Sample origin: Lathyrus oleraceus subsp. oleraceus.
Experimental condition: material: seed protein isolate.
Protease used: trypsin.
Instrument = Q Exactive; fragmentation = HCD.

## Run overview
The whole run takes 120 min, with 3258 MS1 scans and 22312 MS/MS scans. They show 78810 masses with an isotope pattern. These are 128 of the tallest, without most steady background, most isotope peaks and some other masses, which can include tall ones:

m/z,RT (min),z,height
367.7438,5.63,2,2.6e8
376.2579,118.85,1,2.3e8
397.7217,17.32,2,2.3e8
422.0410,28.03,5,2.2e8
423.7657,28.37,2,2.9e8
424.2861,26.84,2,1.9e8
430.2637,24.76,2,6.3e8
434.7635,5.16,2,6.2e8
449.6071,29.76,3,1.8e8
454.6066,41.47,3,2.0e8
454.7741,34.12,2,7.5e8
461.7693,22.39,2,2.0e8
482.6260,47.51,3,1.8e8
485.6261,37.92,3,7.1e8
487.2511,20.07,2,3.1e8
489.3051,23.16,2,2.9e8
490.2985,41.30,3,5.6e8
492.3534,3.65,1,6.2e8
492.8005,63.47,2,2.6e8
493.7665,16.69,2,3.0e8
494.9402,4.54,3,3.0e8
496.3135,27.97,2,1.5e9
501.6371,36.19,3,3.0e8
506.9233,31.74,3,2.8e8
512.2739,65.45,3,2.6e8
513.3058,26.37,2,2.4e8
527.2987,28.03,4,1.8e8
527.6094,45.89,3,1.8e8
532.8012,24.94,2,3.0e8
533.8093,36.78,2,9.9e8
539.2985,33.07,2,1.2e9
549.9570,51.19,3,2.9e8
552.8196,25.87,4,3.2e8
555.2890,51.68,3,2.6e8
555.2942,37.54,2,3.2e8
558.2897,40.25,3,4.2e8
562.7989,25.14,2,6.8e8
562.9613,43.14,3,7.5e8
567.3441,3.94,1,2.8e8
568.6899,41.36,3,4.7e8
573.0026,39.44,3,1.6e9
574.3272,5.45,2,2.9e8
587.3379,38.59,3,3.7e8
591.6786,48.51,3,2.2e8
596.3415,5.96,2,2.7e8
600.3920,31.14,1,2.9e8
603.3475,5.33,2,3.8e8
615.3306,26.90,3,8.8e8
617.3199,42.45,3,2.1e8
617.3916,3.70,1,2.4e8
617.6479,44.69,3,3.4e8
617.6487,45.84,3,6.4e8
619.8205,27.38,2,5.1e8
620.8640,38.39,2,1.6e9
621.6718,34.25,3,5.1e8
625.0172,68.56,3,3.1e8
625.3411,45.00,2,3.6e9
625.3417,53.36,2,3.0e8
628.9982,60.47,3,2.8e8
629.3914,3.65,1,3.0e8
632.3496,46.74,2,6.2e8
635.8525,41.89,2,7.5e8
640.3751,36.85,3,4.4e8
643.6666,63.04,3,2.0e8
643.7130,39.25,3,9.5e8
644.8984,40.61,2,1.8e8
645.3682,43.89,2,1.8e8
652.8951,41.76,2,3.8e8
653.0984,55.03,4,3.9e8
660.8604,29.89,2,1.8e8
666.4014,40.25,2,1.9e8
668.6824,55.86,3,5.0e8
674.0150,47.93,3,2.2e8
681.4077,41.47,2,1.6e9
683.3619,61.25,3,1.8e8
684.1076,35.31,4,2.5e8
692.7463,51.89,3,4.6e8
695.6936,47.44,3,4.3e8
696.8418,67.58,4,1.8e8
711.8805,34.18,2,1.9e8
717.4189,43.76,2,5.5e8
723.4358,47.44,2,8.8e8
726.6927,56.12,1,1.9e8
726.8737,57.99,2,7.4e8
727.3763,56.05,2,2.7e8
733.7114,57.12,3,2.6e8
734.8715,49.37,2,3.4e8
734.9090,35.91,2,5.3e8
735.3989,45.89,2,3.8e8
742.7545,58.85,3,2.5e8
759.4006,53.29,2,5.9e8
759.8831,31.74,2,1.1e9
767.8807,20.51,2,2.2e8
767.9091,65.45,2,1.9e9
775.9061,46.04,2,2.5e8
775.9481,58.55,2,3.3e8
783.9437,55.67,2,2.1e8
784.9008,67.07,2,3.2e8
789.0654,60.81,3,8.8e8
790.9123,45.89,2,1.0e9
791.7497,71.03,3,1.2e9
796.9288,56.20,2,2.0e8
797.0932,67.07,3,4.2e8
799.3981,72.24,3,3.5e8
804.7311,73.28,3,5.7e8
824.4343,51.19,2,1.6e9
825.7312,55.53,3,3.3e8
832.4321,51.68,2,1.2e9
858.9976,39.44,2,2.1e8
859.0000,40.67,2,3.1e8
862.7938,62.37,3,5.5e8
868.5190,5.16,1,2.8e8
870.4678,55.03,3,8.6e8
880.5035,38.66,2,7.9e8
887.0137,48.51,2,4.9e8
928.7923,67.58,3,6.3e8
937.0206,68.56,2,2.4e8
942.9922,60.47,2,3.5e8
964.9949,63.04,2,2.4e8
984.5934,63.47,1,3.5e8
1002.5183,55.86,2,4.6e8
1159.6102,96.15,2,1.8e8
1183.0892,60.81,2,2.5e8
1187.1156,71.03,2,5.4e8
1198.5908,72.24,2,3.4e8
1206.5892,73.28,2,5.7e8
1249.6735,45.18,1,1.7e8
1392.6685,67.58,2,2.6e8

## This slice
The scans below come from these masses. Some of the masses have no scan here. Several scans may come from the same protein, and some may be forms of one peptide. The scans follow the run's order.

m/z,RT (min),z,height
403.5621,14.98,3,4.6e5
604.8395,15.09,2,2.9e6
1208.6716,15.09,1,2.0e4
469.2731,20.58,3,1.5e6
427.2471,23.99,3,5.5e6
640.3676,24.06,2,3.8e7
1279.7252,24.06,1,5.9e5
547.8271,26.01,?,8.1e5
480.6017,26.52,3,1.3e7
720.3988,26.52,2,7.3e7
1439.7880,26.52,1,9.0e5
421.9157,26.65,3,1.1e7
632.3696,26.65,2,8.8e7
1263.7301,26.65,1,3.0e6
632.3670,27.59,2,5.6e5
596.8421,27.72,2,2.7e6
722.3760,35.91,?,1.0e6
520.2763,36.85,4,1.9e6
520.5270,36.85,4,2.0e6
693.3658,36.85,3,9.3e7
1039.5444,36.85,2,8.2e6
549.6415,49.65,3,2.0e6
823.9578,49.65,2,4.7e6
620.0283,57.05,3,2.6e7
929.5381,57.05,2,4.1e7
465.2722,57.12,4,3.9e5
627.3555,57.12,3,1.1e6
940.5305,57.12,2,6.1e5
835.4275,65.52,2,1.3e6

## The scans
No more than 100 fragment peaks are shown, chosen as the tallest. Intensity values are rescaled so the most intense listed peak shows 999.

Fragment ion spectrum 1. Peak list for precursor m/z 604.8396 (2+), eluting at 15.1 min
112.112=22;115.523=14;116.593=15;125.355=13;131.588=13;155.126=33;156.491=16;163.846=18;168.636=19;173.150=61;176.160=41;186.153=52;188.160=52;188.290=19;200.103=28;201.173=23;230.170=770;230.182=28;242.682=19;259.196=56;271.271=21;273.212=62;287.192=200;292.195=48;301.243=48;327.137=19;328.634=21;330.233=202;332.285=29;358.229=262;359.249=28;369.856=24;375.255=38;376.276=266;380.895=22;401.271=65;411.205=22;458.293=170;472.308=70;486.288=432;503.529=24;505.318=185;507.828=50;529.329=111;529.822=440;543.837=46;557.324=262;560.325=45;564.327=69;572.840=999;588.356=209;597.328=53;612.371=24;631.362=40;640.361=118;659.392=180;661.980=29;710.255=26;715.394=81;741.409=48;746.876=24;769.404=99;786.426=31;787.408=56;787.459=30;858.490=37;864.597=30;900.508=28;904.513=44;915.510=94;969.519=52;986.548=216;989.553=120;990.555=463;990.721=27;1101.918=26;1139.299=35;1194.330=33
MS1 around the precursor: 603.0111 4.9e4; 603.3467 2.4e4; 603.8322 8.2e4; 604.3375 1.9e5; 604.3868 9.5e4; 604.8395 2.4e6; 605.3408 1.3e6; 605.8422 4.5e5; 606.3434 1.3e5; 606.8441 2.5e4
Best hit: (tmt)-GAQAM(ox)EK(tmt)
Confidence: secure, 98%
Could also be: -
Peak assignments: {"intact tag": 230.170, "a1": 259.196, "b1": 287.192, "a2": 330.233, "b2": 358.229, "y1-NH3": 359.249, "y1": 376.276, "a3": 458.293, "b3": 486.288, "y2": 505.318, "a4": 529.329, "b4": 557.324, "parent-CH4SO²⁺": 572.840, "y3-CH4SO": 588.356, "b5-CH4SO": 640.361, "y4-CH4SO": 659.392, "b6-CH4SO": 769.404, "y6-CH4SO": 858.490}

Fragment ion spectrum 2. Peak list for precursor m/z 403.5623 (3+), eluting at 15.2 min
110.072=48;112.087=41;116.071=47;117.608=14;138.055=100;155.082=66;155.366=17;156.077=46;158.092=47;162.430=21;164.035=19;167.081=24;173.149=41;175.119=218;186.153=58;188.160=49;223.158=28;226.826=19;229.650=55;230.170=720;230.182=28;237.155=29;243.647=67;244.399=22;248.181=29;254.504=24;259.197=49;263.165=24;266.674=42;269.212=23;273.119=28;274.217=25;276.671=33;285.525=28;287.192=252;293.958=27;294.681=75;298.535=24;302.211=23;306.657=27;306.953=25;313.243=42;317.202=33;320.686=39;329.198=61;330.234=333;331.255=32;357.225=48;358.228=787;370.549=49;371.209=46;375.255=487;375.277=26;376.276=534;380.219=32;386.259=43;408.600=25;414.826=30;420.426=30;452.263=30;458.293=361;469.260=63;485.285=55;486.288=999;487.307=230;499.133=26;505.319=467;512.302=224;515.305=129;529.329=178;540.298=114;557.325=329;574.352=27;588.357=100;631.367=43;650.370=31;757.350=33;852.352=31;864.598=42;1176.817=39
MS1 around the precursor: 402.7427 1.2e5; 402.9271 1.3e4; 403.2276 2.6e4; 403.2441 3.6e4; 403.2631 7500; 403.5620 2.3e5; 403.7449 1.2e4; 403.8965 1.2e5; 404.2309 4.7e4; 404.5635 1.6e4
The same neutral mass as scan 1, in a different charge state and at about the same time. The peaks in common include that scan's b1, b2, b3, b4, y1 and y2.
Best hit: (tmt)-GAQAM(ox)EK(tmt)
Confidence: secure, 99%
Could also be: -
Peak assignments: {"intact tag": 230.170, "a1": 259.197, "b1": 287.192, "a2": 330.234, "b2": 358.228, "y1": 376.276, "a3": 458.293, "b3-NH3": 469.260, "b3": 486.288, "y2-H2O": 487.307, "y2": 505.319, "a4": 529.329, "b4-NH3": 540.298, "b4": 557.325, "y3-CH4SO": 588.357}

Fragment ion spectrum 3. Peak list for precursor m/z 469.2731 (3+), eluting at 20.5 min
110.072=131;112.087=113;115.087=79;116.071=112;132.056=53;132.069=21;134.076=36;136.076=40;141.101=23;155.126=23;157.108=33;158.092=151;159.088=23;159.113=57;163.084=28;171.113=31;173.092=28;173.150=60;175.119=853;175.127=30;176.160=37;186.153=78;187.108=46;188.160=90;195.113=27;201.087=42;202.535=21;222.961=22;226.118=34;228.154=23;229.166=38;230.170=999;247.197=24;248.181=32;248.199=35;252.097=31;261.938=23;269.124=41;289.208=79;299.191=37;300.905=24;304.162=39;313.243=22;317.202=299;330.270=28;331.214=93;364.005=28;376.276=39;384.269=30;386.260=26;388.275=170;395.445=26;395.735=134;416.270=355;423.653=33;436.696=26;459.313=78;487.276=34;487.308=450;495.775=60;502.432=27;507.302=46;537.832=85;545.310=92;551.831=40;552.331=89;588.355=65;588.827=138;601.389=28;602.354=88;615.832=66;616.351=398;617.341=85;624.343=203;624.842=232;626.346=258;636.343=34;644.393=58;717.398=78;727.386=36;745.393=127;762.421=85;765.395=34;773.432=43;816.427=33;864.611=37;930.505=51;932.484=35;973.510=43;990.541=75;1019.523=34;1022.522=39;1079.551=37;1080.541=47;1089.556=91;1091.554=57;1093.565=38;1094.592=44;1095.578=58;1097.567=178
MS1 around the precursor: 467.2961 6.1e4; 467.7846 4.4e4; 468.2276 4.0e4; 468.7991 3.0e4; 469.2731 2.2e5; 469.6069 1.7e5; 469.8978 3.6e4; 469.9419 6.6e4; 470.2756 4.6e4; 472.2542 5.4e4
Best hit: (tmt)-SVAEEK(tmt)ER
Confidence: secure, 99%
Could also be: -
Peak assignments: {"Imm-R-NH3": 112.087, "y1-H2O": 157.108, "y1-NH3": 158.092, "int VA": 171.113, "int AE-CO": 173.092, "y1": 175.119, "int AE": 201.087, "intact tag": 230.170, "a1": 289.208, "y2": 304.162, "b1": 317.202, "y3²⁺": 331.214, "a2": 388.275, "y4²⁺": 395.735, "b2": 416.270, "a3": 459.313, "b3": 487.308, "y6²⁺": 495.775, "y7²⁺": 545.310, "b6²⁺": 551.831, "a4": 588.355, "b4": 616.351, "y3-NH3": 644.393, "a5": 717.398, "b5-H2O": 727.386, "b5": 745.393, "y4-NH3": 773.432, "y6-NH3": 973.510, "y6": 990.541}

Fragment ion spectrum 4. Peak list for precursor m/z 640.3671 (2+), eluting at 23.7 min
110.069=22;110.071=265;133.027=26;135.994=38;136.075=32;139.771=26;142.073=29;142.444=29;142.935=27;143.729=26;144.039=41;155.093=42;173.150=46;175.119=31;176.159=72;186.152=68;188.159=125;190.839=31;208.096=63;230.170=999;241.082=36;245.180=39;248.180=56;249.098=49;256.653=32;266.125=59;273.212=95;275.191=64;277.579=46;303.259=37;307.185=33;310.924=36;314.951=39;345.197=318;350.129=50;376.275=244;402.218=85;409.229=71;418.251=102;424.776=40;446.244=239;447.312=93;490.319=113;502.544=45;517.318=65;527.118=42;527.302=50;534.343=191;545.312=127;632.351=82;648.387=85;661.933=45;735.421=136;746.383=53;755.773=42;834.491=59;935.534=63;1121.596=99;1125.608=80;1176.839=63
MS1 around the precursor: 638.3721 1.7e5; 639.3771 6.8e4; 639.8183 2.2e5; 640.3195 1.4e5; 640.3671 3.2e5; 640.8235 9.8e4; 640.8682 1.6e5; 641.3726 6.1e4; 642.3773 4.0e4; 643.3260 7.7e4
Best hit: (tmt)-DTVSNSAK(tmt)
Confidence: secure, 99%
Could also be: -
Peak assignments: {"intact tag": 230.170, "b1": 345.197, "y1": 376.275, "a2": 418.251, "b2": 446.244, "y2": 447.312, "a3": 517.318, "b3-H2O": 527.302, "y3": 534.343, "b3": 545.312, "b4": 632.351, "y4": 648.387, "y5": 735.421, "b5": 746.383, "y6": 834.491, "y7": 935.534}

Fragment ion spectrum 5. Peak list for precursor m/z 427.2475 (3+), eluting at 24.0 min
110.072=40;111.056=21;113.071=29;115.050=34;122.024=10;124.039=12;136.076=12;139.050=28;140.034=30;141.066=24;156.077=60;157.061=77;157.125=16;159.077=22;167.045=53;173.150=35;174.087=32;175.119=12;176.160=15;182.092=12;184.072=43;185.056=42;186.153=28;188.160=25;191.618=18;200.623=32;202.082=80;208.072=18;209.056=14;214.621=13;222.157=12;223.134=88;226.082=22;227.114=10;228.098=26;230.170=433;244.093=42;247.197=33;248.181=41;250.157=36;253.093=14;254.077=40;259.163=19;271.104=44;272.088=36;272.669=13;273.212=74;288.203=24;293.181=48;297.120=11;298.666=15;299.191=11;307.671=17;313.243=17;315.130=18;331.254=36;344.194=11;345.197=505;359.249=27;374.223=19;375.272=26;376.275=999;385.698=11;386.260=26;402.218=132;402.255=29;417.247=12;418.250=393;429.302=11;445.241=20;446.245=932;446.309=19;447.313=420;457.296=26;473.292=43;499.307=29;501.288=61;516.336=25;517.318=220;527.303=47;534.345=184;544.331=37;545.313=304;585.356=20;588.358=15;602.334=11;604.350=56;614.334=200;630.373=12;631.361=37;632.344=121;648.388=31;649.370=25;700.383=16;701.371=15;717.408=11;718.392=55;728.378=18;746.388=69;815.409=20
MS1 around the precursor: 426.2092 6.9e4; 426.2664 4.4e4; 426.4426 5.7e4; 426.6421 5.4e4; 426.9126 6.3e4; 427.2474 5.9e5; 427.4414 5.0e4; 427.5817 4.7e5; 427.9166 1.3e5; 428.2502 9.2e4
Same neutral mass as scan 4, at another charge and at about the same time. Shared peaks include that scan's b2, b3, b4, b5, y1, y2, y3 and y4.
Best hit: (tmt)-DTVSNSAK(tmt)
Confidence: secure, 99%
Could also be: -
Peak assignments: {"int SA-H2O": 141.066, "int SA": 159.077, "int SN-CO": 174.087, "int SN-H2O": 184.072, "int SN": 202.082, "intact tag": 230.170, "y3-NH3²⁺": 259.163, "b1": 345.197, "y1-NH3": 359.249, "y1": 376.275, "a2": 418.250, "y2-H2O": 429.302, "b2": 446.245, "y2": 447.313, "y3-H2O": 516.336, "a3": 517.318, "b3-H2O": 527.303, "y3": 534.345, "b3": 545.313, "a4": 604.350, "b4-H2O": 614.334, "y4-H2O": 630.373, "y4-NH3": 631.361, "b4": 632.344, "y4": 648.388, "y5-H2O": 717.408, "y5-NH3": 718.392, "b5-H2O": 728.378, "b5": 746.388, "b6-H2O": 815.409}

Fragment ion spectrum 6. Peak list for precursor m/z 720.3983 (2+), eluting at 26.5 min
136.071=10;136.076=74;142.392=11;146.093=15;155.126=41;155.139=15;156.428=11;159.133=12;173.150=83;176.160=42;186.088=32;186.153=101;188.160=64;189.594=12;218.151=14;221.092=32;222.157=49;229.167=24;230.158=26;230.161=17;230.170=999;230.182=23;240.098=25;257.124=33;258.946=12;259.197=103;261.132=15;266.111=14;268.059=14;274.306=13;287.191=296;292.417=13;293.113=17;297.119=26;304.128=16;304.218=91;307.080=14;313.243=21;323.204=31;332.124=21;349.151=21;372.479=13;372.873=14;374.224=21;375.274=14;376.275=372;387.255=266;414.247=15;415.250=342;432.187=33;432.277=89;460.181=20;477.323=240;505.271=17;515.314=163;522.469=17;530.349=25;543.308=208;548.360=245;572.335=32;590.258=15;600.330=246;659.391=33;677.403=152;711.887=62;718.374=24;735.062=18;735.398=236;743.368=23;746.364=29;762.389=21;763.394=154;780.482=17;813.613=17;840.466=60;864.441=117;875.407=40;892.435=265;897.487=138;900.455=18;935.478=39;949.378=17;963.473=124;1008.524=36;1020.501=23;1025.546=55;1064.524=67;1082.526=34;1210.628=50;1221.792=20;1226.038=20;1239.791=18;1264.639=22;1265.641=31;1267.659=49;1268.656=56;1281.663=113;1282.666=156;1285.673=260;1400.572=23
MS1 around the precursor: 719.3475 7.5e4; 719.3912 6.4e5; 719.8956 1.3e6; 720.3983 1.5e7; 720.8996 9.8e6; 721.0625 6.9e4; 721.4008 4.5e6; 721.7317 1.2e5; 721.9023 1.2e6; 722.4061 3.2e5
Best hit: (tmt)-GQQGYEATK(tmt)
Confidence: secure, 99%
Could also be: -
Peak assignments: {"Imm-Y": 136.076, "int QG": 186.088, "int GY": 221.092, "intact tag": 230.170, "int QQ": 257.124, "a1": 259.197, "b1": 287.191, "int YE": 293.113, "int QGY": 349.151, "y1": 376.275, "a2": 387.255, "b2": 415.250, "y2": 477.323, "a3": 515.314, "y3-H2O": 530.349, "b3": 543.308, "y3": 548.360, "a4": 572.335, "b4": 600.330, "y4-H2O": 659.391, "y4": 677.403, "parent-NH3²⁺": 711.887, "a5": 735.398, "b5-NH3": 746.364, "b5": 763.394, "y5": 840.466, "a6": 864.441, "b6-NH3": 875.407, "b6": 892.435, "y6": 897.487, "a7": 935.478, "b7": 963.473, "y7-NH3": 1008.524, "y7": 1025.546, "b8": 1064.524}

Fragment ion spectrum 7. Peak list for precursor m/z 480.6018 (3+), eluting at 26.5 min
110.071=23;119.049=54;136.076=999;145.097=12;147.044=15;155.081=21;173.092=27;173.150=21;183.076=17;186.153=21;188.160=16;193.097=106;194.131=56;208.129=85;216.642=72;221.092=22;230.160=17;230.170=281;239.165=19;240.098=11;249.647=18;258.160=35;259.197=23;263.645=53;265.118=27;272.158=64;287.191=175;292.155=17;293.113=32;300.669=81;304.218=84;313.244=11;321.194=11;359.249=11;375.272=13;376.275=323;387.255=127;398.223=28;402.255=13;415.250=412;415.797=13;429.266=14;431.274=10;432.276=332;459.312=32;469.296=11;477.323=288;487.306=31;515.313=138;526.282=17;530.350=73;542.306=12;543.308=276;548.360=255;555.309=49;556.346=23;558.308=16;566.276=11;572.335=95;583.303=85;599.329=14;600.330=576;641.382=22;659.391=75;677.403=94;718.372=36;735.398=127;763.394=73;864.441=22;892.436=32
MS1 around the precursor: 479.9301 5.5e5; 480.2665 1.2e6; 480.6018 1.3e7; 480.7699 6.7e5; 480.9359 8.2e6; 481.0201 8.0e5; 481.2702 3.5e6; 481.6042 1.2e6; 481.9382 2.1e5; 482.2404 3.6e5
Same neutral mass as scan 6, in a different charge state and at about the same time. Shared peaks include scan 6's b3, b4, b5, b6, y1, y2, y3 and y4.
Best hit: (tmt)-GQQGYEATK(tmt)
Confidence: secure, 99%
Could also be: -
Peak assignments: {"Imm-Y": 136.076, "int AT-CO": 145.097, "int AT-H2O": 155.081, "int AT": 173.092, "int GY-CO": 193.097, "int GY": 221.092, "y2-H2O²⁺": 230.160, "intact tag": 230.170, "y2²⁺": 239.165, "a1": 259.197, "int YE-CO": 265.118, "b1": 287.191, "int YE": 293.113, "y1-NH3": 359.249, "y1": 376.275, "a2": 387.255, "b2-NH3": 398.223, "b2": 415.250, "y2-H2O": 459.312, "y2": 477.323, "a3": 515.313, "b3-NH3": 526.282, "y3-H2O": 530.350, "b3": 543.308, "y3": 548.360, "a4": 572.335, "b4-NH3": 583.303, "b4": 600.330, "y4-H2O": 659.391, "y4": 677.403, "a5": 735.398, "b5": 763.394, "a6": 864.441, "b6": 892.436}

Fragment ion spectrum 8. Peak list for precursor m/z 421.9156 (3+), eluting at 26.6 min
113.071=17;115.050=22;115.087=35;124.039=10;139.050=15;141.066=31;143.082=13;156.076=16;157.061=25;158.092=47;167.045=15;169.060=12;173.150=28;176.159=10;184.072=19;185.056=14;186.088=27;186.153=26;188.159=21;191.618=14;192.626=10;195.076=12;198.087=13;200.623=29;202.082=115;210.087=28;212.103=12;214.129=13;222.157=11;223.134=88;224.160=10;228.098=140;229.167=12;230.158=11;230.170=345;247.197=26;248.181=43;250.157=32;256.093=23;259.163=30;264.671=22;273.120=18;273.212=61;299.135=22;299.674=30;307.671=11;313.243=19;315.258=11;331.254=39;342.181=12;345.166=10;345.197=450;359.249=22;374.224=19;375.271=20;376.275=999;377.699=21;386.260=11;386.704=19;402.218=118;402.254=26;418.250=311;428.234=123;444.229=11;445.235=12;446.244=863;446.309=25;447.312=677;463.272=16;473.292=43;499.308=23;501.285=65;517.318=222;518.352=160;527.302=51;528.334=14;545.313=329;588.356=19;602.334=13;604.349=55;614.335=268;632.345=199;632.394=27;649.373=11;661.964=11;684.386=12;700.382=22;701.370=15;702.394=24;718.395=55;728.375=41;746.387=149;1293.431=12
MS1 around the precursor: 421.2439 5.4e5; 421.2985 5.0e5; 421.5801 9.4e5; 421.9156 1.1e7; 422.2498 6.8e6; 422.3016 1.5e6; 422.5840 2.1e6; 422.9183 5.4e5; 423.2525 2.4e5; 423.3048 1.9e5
Best hit: (tmt)-DTVSNAAK(tmt)
Confidence: secure, 99%
Could also be: -
Peak assignments: {"int AA-CO": 115.087, "int AA": 143.082, "int NA-CO": 158.092, "int SN-H2O": 184.072, "int NA": 186.088, "int SN": 202.082, "y2²⁺": 224.160, "intact tag": 230.170, "int SNA": 273.120, "b1": 345.197, "y1-NH3": 359.249, "y1": 376.275, "a2": 418.250, "b2-H2O": 428.234, "b2": 446.244, "y2": 447.312, "a3": 517.318, "y3": 518.352, "b3-H2O": 527.302, "b3": 545.313, "a4": 604.349, "b4-H2O": 614.335, "b4": 632.345, "y4": 632.394, "y5-NH3": 702.394, "a5": 718.395, "b5-H2O": 728.375, "b5": 746.387}

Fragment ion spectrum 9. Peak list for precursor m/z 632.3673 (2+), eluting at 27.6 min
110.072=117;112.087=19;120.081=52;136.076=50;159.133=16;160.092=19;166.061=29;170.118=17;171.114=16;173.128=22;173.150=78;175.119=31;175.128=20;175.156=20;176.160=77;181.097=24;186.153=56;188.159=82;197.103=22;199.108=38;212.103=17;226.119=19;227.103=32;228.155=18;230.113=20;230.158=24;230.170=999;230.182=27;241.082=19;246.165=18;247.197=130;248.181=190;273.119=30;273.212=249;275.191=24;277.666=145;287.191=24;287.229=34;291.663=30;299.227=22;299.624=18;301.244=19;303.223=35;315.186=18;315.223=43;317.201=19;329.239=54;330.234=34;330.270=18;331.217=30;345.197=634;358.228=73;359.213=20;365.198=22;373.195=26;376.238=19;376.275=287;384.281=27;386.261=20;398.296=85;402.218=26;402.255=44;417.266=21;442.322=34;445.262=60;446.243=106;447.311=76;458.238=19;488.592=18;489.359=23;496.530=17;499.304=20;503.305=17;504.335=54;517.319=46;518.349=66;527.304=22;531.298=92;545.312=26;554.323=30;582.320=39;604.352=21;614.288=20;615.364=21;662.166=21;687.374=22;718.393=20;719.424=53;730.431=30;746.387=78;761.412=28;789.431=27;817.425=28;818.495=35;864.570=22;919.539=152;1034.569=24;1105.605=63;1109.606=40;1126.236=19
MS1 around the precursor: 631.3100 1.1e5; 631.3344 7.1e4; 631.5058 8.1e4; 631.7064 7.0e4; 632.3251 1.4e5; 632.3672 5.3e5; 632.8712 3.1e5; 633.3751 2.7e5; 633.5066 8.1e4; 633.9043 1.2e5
The same neutral mass as scan 8, in a different charge state. Shared peaks include scan 8's b1, b2, b3, b5, y1, y2 and y3.
Best hit: (tmt)-DTVSNAAK(tmt)
Confidence: secure, 99%
Could also be: -
Peak assignments: {"intact tag": 230.170, "int SNA": 273.119, "a1": 317.201, "b1": 345.197, "y1": 376.275, "b2": 446.243, "y2": 447.311, "a3": 517.319, "y3": 518.349, "b3-H2O": 527.304, "b3": 545.312, "y4-NH3": 615.364, "a5": 718.393, "y5": 719.424, "b5": 746.387, "a6": 789.431, "b6": 817.425, "y6": 818.495, "y7": 919.539}

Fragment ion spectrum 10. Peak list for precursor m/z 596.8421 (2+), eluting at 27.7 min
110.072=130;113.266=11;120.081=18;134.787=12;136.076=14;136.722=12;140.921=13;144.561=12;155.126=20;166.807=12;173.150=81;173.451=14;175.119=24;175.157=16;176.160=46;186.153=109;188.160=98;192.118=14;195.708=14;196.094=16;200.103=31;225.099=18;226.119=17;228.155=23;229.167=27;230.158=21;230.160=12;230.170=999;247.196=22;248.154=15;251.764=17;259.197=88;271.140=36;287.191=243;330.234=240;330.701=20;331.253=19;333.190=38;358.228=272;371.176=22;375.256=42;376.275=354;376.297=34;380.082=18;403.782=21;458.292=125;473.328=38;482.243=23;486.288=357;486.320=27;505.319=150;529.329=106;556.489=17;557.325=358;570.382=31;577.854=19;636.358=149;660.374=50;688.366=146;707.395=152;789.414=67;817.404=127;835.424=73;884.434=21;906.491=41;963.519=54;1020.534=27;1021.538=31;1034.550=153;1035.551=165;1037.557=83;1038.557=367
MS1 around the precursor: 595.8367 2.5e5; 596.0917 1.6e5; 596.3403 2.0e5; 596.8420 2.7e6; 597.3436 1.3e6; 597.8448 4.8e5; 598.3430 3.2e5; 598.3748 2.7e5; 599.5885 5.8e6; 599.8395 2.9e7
Compared with scan 1, the neutral mass is about 16.00 Da lighter. Recurring here: scan 1's b1, b2, b3, b4, y1 and y2.
Best hit: (tmt)-GAQAMEK(tmt)
Confidence: secure, 99%
Could also be: -
Peak assignments: {"int AQ": 200.103, "intact tag": 230.170, "a1": 259.197, "int AQA": 271.140, "b1": 287.191, "a2": 330.234, "b2": 358.228, "y1": 376.275, "a3": 458.292, "b3": 486.288, "y2": 505.319, "a4": 529.329, "b4": 557.325, "y3": 636.358, "a5": 660.374, "b5": 688.366, "y4": 707.395, "a6": 789.414, "b6": 817.404, "y6": 906.491}

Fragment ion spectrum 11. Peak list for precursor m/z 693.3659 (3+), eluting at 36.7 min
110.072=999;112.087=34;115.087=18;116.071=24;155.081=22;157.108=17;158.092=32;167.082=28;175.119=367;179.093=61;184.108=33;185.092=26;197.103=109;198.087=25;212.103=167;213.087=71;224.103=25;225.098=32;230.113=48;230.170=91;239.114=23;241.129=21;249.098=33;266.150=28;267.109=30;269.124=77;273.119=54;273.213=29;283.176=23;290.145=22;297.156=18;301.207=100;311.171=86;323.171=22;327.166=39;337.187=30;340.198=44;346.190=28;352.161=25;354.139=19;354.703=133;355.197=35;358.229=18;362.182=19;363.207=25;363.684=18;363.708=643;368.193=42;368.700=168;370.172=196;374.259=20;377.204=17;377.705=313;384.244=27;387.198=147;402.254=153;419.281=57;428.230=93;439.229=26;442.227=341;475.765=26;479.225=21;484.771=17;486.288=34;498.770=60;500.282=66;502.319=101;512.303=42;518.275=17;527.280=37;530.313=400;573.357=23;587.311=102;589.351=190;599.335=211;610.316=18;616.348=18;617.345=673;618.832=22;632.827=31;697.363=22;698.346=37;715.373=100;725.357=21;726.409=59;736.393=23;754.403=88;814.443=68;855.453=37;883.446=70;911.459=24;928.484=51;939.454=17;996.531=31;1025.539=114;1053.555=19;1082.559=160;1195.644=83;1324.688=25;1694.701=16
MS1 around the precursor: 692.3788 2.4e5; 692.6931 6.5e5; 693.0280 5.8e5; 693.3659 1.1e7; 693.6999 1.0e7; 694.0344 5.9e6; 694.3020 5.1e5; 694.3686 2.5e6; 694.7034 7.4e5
Best hit: (tmt)-ATQSHELGPNVQSLPDR
Confidence: secure, 99%
Could also be: -
Peak assignments: {"Imm-H": 110.072, "Imm-R-NH3": 112.087, "int GP": 155.081, "y1-H2O": 157.108, "y1-NH3": 158.092, "y1": 175.119, "int PN-CO": 184.108, "int PD-CO": 185.092, "int SH-CO": 197.103, "int PN": 212.103, "int PD": 213.087, "int SH": 225.098, "int TQ": 230.113, "intact tag": 230.170, "int HE-CO": 239.114, "int HE-H2O": 249.098, "int HE": 267.109, "int GPN": 269.124, "y2-NH3": 273.119, "a1": 273.213, "y2": 290.145, "b1": 301.207, "int PNV": 311.171, "int SHE": 354.139, "int GPNV": 368.193, "b5-H2O²⁺": 368.700, "y3-NH3": 370.172, "a2": 374.259, "b5²⁺": 377.705, "b2-H2O": 384.244, "y3": 387.198, "b2": 402.254, "int PNVQ": 439.229, "b6²⁺": 442.227, "b7²⁺": 498.770, "y4": 500.282, "a3": 502.319, "b3-H2O": 512.303, "b8-H2O²⁺": 518.275, "b8²⁺": 527.280, "b3": 530.313, "y5": 587.311, "a4": 589.351, "b4-H2O": 599.335, "b4": 617.345, "b10²⁺": 632.827, "y6-H2O": 697.363, "y6-NH3": 698.346, "y6": 715.373, "a5": 726.409, "b5-H2O": 736.393, "b5": 754.403, "y7": 814.443, "a6": 855.453, "b6": 883.446, "y8-NH3": 911.459, "y8": 928.484, "b7": 996.531, "y9": 1025.539, "b8": 1053.555, "y10": 1082.559, "y11": 1195.644, "y12": 1324.688}

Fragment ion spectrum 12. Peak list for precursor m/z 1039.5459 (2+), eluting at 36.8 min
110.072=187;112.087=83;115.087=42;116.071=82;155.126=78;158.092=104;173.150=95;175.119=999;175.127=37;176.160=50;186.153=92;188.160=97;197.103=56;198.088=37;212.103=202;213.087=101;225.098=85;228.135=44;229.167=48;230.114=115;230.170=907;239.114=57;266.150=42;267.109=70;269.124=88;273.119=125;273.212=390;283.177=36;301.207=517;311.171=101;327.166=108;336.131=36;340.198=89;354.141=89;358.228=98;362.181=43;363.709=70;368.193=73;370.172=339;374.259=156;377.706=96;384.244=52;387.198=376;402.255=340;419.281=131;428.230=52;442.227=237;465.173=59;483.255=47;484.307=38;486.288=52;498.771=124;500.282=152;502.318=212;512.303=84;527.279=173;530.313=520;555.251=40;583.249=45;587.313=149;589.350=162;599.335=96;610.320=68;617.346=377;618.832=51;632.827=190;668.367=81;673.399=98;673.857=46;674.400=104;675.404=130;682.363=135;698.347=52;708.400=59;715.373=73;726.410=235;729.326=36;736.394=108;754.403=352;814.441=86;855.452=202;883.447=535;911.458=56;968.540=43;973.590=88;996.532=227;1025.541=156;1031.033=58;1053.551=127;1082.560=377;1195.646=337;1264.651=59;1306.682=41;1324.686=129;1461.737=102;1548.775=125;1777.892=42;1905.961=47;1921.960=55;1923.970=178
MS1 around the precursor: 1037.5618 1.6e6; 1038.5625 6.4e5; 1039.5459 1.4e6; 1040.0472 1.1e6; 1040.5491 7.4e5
Same neutral mass as scan 11, in a different charge state and at about the same time. The peaks in common include scan 11's y4, y5, y6, y7, y9, y10, y11 and y12.
Best hit: (tmt)-ATQSHELGPNVQSLPDR
Confidence: secure, 99%
Could also be: -
Peak assignments: {"Imm-H": 110.072, "Imm-R-NH3": 112.087, "y1-NH3": 158.092, "y1": 175.119, "int SH-CO": 197.103, "int PN": 212.103, "int PD": 213.087, "int SH": 225.098, "int VQ": 228.135, "int TQ": 230.114, "intact tag": 230.170, "int HE-CO": 239.114, "int HE": 267.109, "int GPN": 269.124, "y2-NH3": 273.119, "a1": 273.212, "b1": 301.207, "int PNV": 311.171, "int SHE-H2O": 336.131, "int SHE": 354.141, "int GPNV": 368.193, "y3-NH3": 370.172, "a2": 374.259, "b2-H2O": 384.244, "y3": 387.198, "b2": 402.255, "y4-NH3": 483.255, "y4": 500.282, "a3": 502.318, "b3-H2O": 512.303, "b8²⁺": 527.279, "b3": 530.313, "y5": 587.313, "a4": 589.350, "b4-H2O": 599.335, "b4": 617.346, "b10²⁺": 632.827, "b11²⁺": 682.363, "y6-NH3": 698.347, "y6": 715.373, "a5": 726.410, "b5-H2O": 736.394, "b5": 754.403, "y7": 814.441, "a6": 855.452, "b6": 883.447, "y8-NH3": 911.458, "a7": 968.540, "b7": 996.532, "y9": 1025.541, "parent-NH3²⁺": 1031.033, "b8": 1053.551, "y10": 1082.560, "y11": 1195.646, "b10": 1264.651, "y12-H2O": 1306.682, "y12": 1324.686, "y13": 1461.737, "y14": 1548.775, "y16": 1777.892}

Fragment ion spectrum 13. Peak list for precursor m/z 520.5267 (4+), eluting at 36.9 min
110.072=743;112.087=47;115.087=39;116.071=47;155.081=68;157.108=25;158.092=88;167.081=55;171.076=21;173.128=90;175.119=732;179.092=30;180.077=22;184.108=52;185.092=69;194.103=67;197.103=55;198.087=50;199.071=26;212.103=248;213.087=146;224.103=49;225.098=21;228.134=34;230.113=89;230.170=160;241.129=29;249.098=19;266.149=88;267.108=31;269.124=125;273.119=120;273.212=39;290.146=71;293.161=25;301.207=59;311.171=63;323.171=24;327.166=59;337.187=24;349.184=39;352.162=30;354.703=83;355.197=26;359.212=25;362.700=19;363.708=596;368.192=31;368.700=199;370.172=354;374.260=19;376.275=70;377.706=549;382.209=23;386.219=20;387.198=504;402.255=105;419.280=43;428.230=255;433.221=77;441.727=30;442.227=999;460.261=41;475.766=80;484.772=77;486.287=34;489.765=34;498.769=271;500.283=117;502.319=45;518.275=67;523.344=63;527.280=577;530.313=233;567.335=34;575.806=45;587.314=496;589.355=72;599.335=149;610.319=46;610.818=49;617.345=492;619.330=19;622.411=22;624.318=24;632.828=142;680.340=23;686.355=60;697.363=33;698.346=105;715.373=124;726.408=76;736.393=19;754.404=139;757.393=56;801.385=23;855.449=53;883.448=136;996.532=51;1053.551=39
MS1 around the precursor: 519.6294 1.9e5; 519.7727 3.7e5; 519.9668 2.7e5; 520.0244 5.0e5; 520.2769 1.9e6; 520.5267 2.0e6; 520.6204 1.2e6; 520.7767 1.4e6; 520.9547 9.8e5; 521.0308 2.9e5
Best hit: (tmt)-ATQSHELGPNVQSLPDR picked at isotope +1
Confidence: secure, 99%
Could also be: -
Peak assignments: {"Imm-H": 110.072, "Imm-R-NH3": 112.087, "int GP": 155.081, "y1-H2O": 157.108, "y1-NH3": 158.092, "y1": 175.119, "int PN-CO": 184.108, "int PD-CO": 185.092, "y3²⁺": 194.103, "int SH-CO": 197.103, "int PN": 212.103, "int PD": 213.087, "int SH": 225.098, "int VQ": 228.134, "int TQ": 230.113, "intact tag": 230.170, "int HE-H2O": 249.098, "int HE": 267.108, "int GPN": 269.124, "y2-NH3": 273.119, "a1": 273.212, "y2": 290.146, "b1": 301.207, "int PNV": 311.171, "y6-H2O²⁺": 349.184, "int GPNV": 368.192, "b5-H2O²⁺": 368.700, "y3-NH3": 370.172, "a2": 374.260, "b5²⁺": 377.706, "int LGPN": 382.209, "y3": 387.198, "b2": 402.255, "b6-H2O²⁺": 433.221, "b6²⁺": 442.227, "b7-H2O²⁺": 489.765, "b7²⁺": 498.769, "y4": 500.283, "a3": 502.319, "b8-H2O²⁺": 518.275, "b8²⁺": 527.280, "b3": 530.313, "b9²⁺": 575.806, "y5": 587.314, "b4-H2O": 599.335, "b4": 617.345, "b10-NH3²⁺": 624.318, "b10²⁺": 632.828, "y6-H2O": 697.363, "y6-NH3": 698.346, "y6": 715.373, "a5": 726.408, "b5-H2O": 736.393, "b5": 754.404, "a6": 855.449, "b6": 883.448, "b7": 996.532, "b8": 1053.551}

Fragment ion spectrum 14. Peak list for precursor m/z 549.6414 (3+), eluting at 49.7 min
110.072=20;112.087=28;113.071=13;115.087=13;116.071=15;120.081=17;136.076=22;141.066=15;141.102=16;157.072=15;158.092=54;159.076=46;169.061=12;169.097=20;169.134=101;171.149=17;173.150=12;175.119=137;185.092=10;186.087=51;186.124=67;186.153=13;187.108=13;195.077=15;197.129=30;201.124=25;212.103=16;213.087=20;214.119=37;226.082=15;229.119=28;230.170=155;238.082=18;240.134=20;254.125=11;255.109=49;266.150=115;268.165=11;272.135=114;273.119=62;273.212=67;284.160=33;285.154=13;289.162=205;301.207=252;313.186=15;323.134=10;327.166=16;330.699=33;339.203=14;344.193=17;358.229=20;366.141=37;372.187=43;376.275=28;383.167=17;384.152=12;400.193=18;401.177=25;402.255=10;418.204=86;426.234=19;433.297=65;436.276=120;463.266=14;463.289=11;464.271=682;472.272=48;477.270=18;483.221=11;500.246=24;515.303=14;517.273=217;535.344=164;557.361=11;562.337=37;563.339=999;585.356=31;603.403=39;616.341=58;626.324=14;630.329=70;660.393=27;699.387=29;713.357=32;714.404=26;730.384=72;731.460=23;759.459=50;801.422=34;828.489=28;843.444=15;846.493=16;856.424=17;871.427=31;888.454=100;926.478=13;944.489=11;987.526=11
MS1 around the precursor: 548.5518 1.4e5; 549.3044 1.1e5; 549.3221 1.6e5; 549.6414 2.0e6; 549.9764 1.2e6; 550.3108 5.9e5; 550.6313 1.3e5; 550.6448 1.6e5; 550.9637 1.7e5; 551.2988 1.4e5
Best hit: (tmt)-AYVPVSANVVENR
Confidence: secure, 99%
Could also be: -
Peak assignments: {"Imm-R-NH3": 112.087, "Imm-Y": 136.076, "int SA-H2O": 141.066, "y1-NH3": 158.092, "int SA": 159.076, "int VS-H2O": 169.097, "int VP-CO": 169.134, "y1": 175.119, "int AN": 186.087, "int NV-CO": 186.124, "int VS": 187.108, "int VP": 197.129, "int VE-CO": 201.124, "int NV": 214.119, "int VE": 229.119, "intact tag": 230.170, "int SAN-H2O": 255.109, "int PVS-H2O": 266.150, "y2-NH3": 272.135, "int SAN": 273.119, "a1": 273.212, "int PVS": 284.160, "int ANV": 285.154, "y2": 289.162, "b1": 301.207, "int NVV": 313.186, "int VSAN": 372.187, "y3-H2O": 400.193, "y3-NH3": 401.177, "y3": 418.204, "a2": 436.276, "b2": 464.271, "y4-NH3": 500.246, "y4": 517.273, "a3": 535.344, "b3": 563.339, "y5": 616.341, "b4": 660.393, "y6-NH3": 713.357, "y6": 730.384, "a5": 731.460, "b5": 759.459, "y7": 801.422, "b6-H2O": 828.489, "b6": 846.493, "y8-NH3": 871.427, "y8": 888.454, "y9": 987.526}

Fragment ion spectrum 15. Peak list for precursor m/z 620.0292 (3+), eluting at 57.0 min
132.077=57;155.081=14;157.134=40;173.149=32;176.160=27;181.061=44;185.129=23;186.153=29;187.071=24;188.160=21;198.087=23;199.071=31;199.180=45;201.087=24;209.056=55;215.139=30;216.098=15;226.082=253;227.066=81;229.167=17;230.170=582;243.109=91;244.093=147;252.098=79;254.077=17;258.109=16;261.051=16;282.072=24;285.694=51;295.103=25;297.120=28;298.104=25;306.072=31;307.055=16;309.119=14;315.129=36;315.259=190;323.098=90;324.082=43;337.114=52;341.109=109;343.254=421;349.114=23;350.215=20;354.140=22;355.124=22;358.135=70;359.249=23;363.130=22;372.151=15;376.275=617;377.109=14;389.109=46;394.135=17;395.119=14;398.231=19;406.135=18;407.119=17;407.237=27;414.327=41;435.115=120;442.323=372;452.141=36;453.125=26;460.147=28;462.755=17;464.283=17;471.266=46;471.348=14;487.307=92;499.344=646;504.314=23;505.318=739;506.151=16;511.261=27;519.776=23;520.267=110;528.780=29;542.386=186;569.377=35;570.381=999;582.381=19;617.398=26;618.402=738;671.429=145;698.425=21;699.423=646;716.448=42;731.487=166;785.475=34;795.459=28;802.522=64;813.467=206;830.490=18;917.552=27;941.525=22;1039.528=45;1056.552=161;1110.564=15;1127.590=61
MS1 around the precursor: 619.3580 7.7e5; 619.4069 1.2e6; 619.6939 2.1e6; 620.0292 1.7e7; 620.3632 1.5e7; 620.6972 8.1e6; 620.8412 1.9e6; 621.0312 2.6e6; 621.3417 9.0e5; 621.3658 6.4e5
Best hit: (tmt)-IVGAENQDAILEK(tmt)
Confidence: secure, 99%
Could also be: -
Peak assignments: {"int AI-CO": 157.134, "int AI": 185.129, "int DA": 187.071, "int AE": 201.087, "int EN-CO": 216.098, "int EN-H2O": 226.082, "intact tag": 230.170, "int NQ": 243.109, "int EN": 244.093, "int GAE": 258.109, "int AEN-H2O": 297.120, "int AEN": 315.129, "a1": 315.259, "b1": 343.254, "int ENQ-H2O": 354.140, "int NQD": 358.135, "y1-NH3": 359.249, "int ENQ": 372.151, "y1": 376.275, "a2": 414.327, "b2": 442.323, "a3": 471.348, "y2-H2O": 487.307, "b3": 499.344, "y2": 505.318, "a4": 542.386, "b4": 570.381, "y3": 618.402, "a5": 671.429, "b5": 699.423, "y4": 731.487, "a6": 785.475, "b6-H2O": 795.459, "y5": 802.522, "b6": 813.467, "y6": 917.552, "b7": 941.525, "b8-NH3": 1039.528, "b8": 1056.552, "b9-NH3": 1110.564, "b9": 1127.590}

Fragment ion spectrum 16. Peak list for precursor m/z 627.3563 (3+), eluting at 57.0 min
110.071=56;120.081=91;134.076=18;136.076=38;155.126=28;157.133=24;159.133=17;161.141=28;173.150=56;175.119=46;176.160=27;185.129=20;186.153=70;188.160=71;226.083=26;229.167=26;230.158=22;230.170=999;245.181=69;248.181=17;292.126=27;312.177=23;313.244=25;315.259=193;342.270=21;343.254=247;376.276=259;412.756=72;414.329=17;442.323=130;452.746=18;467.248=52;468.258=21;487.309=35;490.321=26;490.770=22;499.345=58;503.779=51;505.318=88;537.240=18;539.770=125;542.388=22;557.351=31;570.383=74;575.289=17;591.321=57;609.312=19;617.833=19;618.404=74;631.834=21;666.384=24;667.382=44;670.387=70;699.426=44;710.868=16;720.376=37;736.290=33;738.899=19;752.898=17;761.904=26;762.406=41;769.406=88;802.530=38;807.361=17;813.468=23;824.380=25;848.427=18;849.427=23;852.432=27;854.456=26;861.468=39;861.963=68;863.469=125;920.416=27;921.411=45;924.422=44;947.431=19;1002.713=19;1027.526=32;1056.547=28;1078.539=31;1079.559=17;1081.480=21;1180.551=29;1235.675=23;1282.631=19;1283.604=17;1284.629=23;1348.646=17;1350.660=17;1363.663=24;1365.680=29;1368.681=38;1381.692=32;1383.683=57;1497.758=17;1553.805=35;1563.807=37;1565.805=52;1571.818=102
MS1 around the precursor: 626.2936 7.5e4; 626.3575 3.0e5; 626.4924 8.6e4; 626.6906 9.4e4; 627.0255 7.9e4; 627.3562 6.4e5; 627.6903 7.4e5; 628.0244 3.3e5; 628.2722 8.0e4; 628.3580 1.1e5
Against scan 15, this peptide measures about 21.98 Da heavier. Shared peaks include that scan's b3, b4, b5, b6, y1, y2, y3 and y5. Moved by the same mass: that scan's b8 to 1078.539.
Best hit: (tmt)-IVGAENQDAILEK(tmt) + a sodium ion in place of a proton (+21.982 Da) (site open)
Confidence: probable, 90%
Could also be: -
Peak assignments: {"intact tag": 230.170, "a1": 315.259, "b1": 343.254, "y1": 376.276, "a2": 414.329, "b2": 442.323, "y2-H2O": 487.309, "b3": 499.345, "y2": 505.318, "a4": 542.388, "b4": 570.383, "y8²⁺": 591.321, "y3": 618.404, "b5": 699.426, "y11-H2O²⁺": 710.868, "y12²⁺": 769.406, "y5": 802.530, "b6": 813.468, "b8": 1078.539}

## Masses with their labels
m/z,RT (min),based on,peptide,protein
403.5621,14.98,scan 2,(tmt)-GAQAM(ox)EK(tmt),Seed biotin-containing protein SBP65 (A0A9D4X1H4)
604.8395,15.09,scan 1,(tmt)-GAQAM(ox)EK(tmt),Seed biotin-containing protein SBP65 (A0A9D4X1H4)
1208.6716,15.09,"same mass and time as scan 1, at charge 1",(tmt)-GAQAM(ox)EK(tmt),Seed biotin-containing protein SBP65 (A0A9D4X1H4)
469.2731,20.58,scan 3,(tmt)-SVAEEK(tmt)ER,Seed biotin-containing protein SBP65 (A0A9D4X1H4)
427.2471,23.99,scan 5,(tmt)-DTVSNSAK(tmt),Seed biotin-containing protein SBP65 (A0A9D4X1H4)
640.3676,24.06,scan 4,(tmt)-DTVSNSAK(tmt),Seed biotin-containing protein SBP65 (A0A9D4X1H4)
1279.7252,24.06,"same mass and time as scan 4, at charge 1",(tmt)-DTVSNSAK(tmt),Seed biotin-containing protein SBP65 (A0A9D4X1H4)
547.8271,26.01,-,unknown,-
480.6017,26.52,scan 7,(tmt)-GQQGYEATK(tmt),Seed biotin-containing protein SBP65 (A0A9D4X1H4)
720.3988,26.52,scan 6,(tmt)-GQQGYEATK(tmt),Seed biotin-containing protein SBP65 (A0A9D4X1H4)
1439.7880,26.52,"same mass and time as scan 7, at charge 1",(tmt)-GQQGYEATK(tmt),Seed biotin-containing protein SBP65 (A0A9D4X1H4)
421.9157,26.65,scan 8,(tmt)-DTVSNAAK(tmt),Seed biotin-containing protein SBP65 (A0A9D4X1H4)
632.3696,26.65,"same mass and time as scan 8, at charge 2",(tmt)-DTVSNAAK(tmt),Seed biotin-containing protein SBP65 (A0A9D4X1H4)
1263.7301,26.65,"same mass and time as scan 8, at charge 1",(tmt)-DTVSNAAK(tmt),Seed biotin-containing protein SBP65 (A0A9D4X1H4)
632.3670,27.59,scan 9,(tmt)-DTVSNAAK(tmt),Seed biotin-containing protein SBP65 (A0A9D4X1H4)
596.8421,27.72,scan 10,(tmt)-GAQAMEK(tmt),Seed biotin-containing protein SBP65 (A0A9D4X1H4)
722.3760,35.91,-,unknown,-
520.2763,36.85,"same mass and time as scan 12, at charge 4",(tmt)-ATQSHELGPNVQSLPDR,Seed biotin-containing protein SBP65 (A0A9D4X1H4)
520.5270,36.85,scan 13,(tmt)-ATQSHELGPNVQSLPDR picked at isotope +1,Seed biotin-containing protein SBP65 (A0A9D4X1H4)
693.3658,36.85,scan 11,(tmt)-ATQSHELGPNVQSLPDR,Seed biotin-containing protein SBP65 (A0A9D4X1H4)
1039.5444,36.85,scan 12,(tmt)-ATQSHELGPNVQSLPDR,Seed biotin-containing protein SBP65 (A0A9D4X1H4)
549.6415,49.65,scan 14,(tmt)-AYVPVSANVVENR,Seed biotin-containing protein SBP65 (A0A9D4X1H4)
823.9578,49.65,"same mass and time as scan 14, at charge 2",(tmt)-AYVPVSANVVENR,Seed biotin-containing protein SBP65 (A0A9D4X1H4)
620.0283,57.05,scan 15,(tmt)-IVGAENQDAILEK(tmt),Seed biotin-containing protein SBP65 (A0A9D4X1H4)
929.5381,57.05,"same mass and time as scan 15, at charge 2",(tmt)-IVGAENQDAILEK(tmt),Seed biotin-containing protein SBP65 (A0A9D4X1H4)
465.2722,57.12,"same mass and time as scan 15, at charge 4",(tmt)-IVGAENQDAILEK(tmt),Seed biotin-containing protein SBP65 (A0A9D4X1H4)
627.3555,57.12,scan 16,"(tmt)-IVGAENQDAILEK(tmt) plus a sodium ion in place of a proton (+21.982 Da), site not determined",Seed biotin-containing protein SBP65 (A0A9D4X1H4)
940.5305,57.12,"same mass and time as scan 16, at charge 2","(tmt)-IVGAENQDAILEK(tmt) plus a sodium ion in place of a proton (+21.982 Da), site not determined",Seed biotin-containing protein SBP65 (A0A9D4X1H4)
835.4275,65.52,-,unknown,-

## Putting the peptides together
- Scans 1, 2, 3, 4, 5, 6, 7, 8, 9, 10, 11, 12, 13, 14, 15 and 16: 8 peptides of Seed biotin-containing protein SBP65 (KIW84_057599, A0A9D4X1H4). These scans cover residues 73-89, 96-108, 167-187, 211-217, 227-234 and 262-278 of its 584 residues.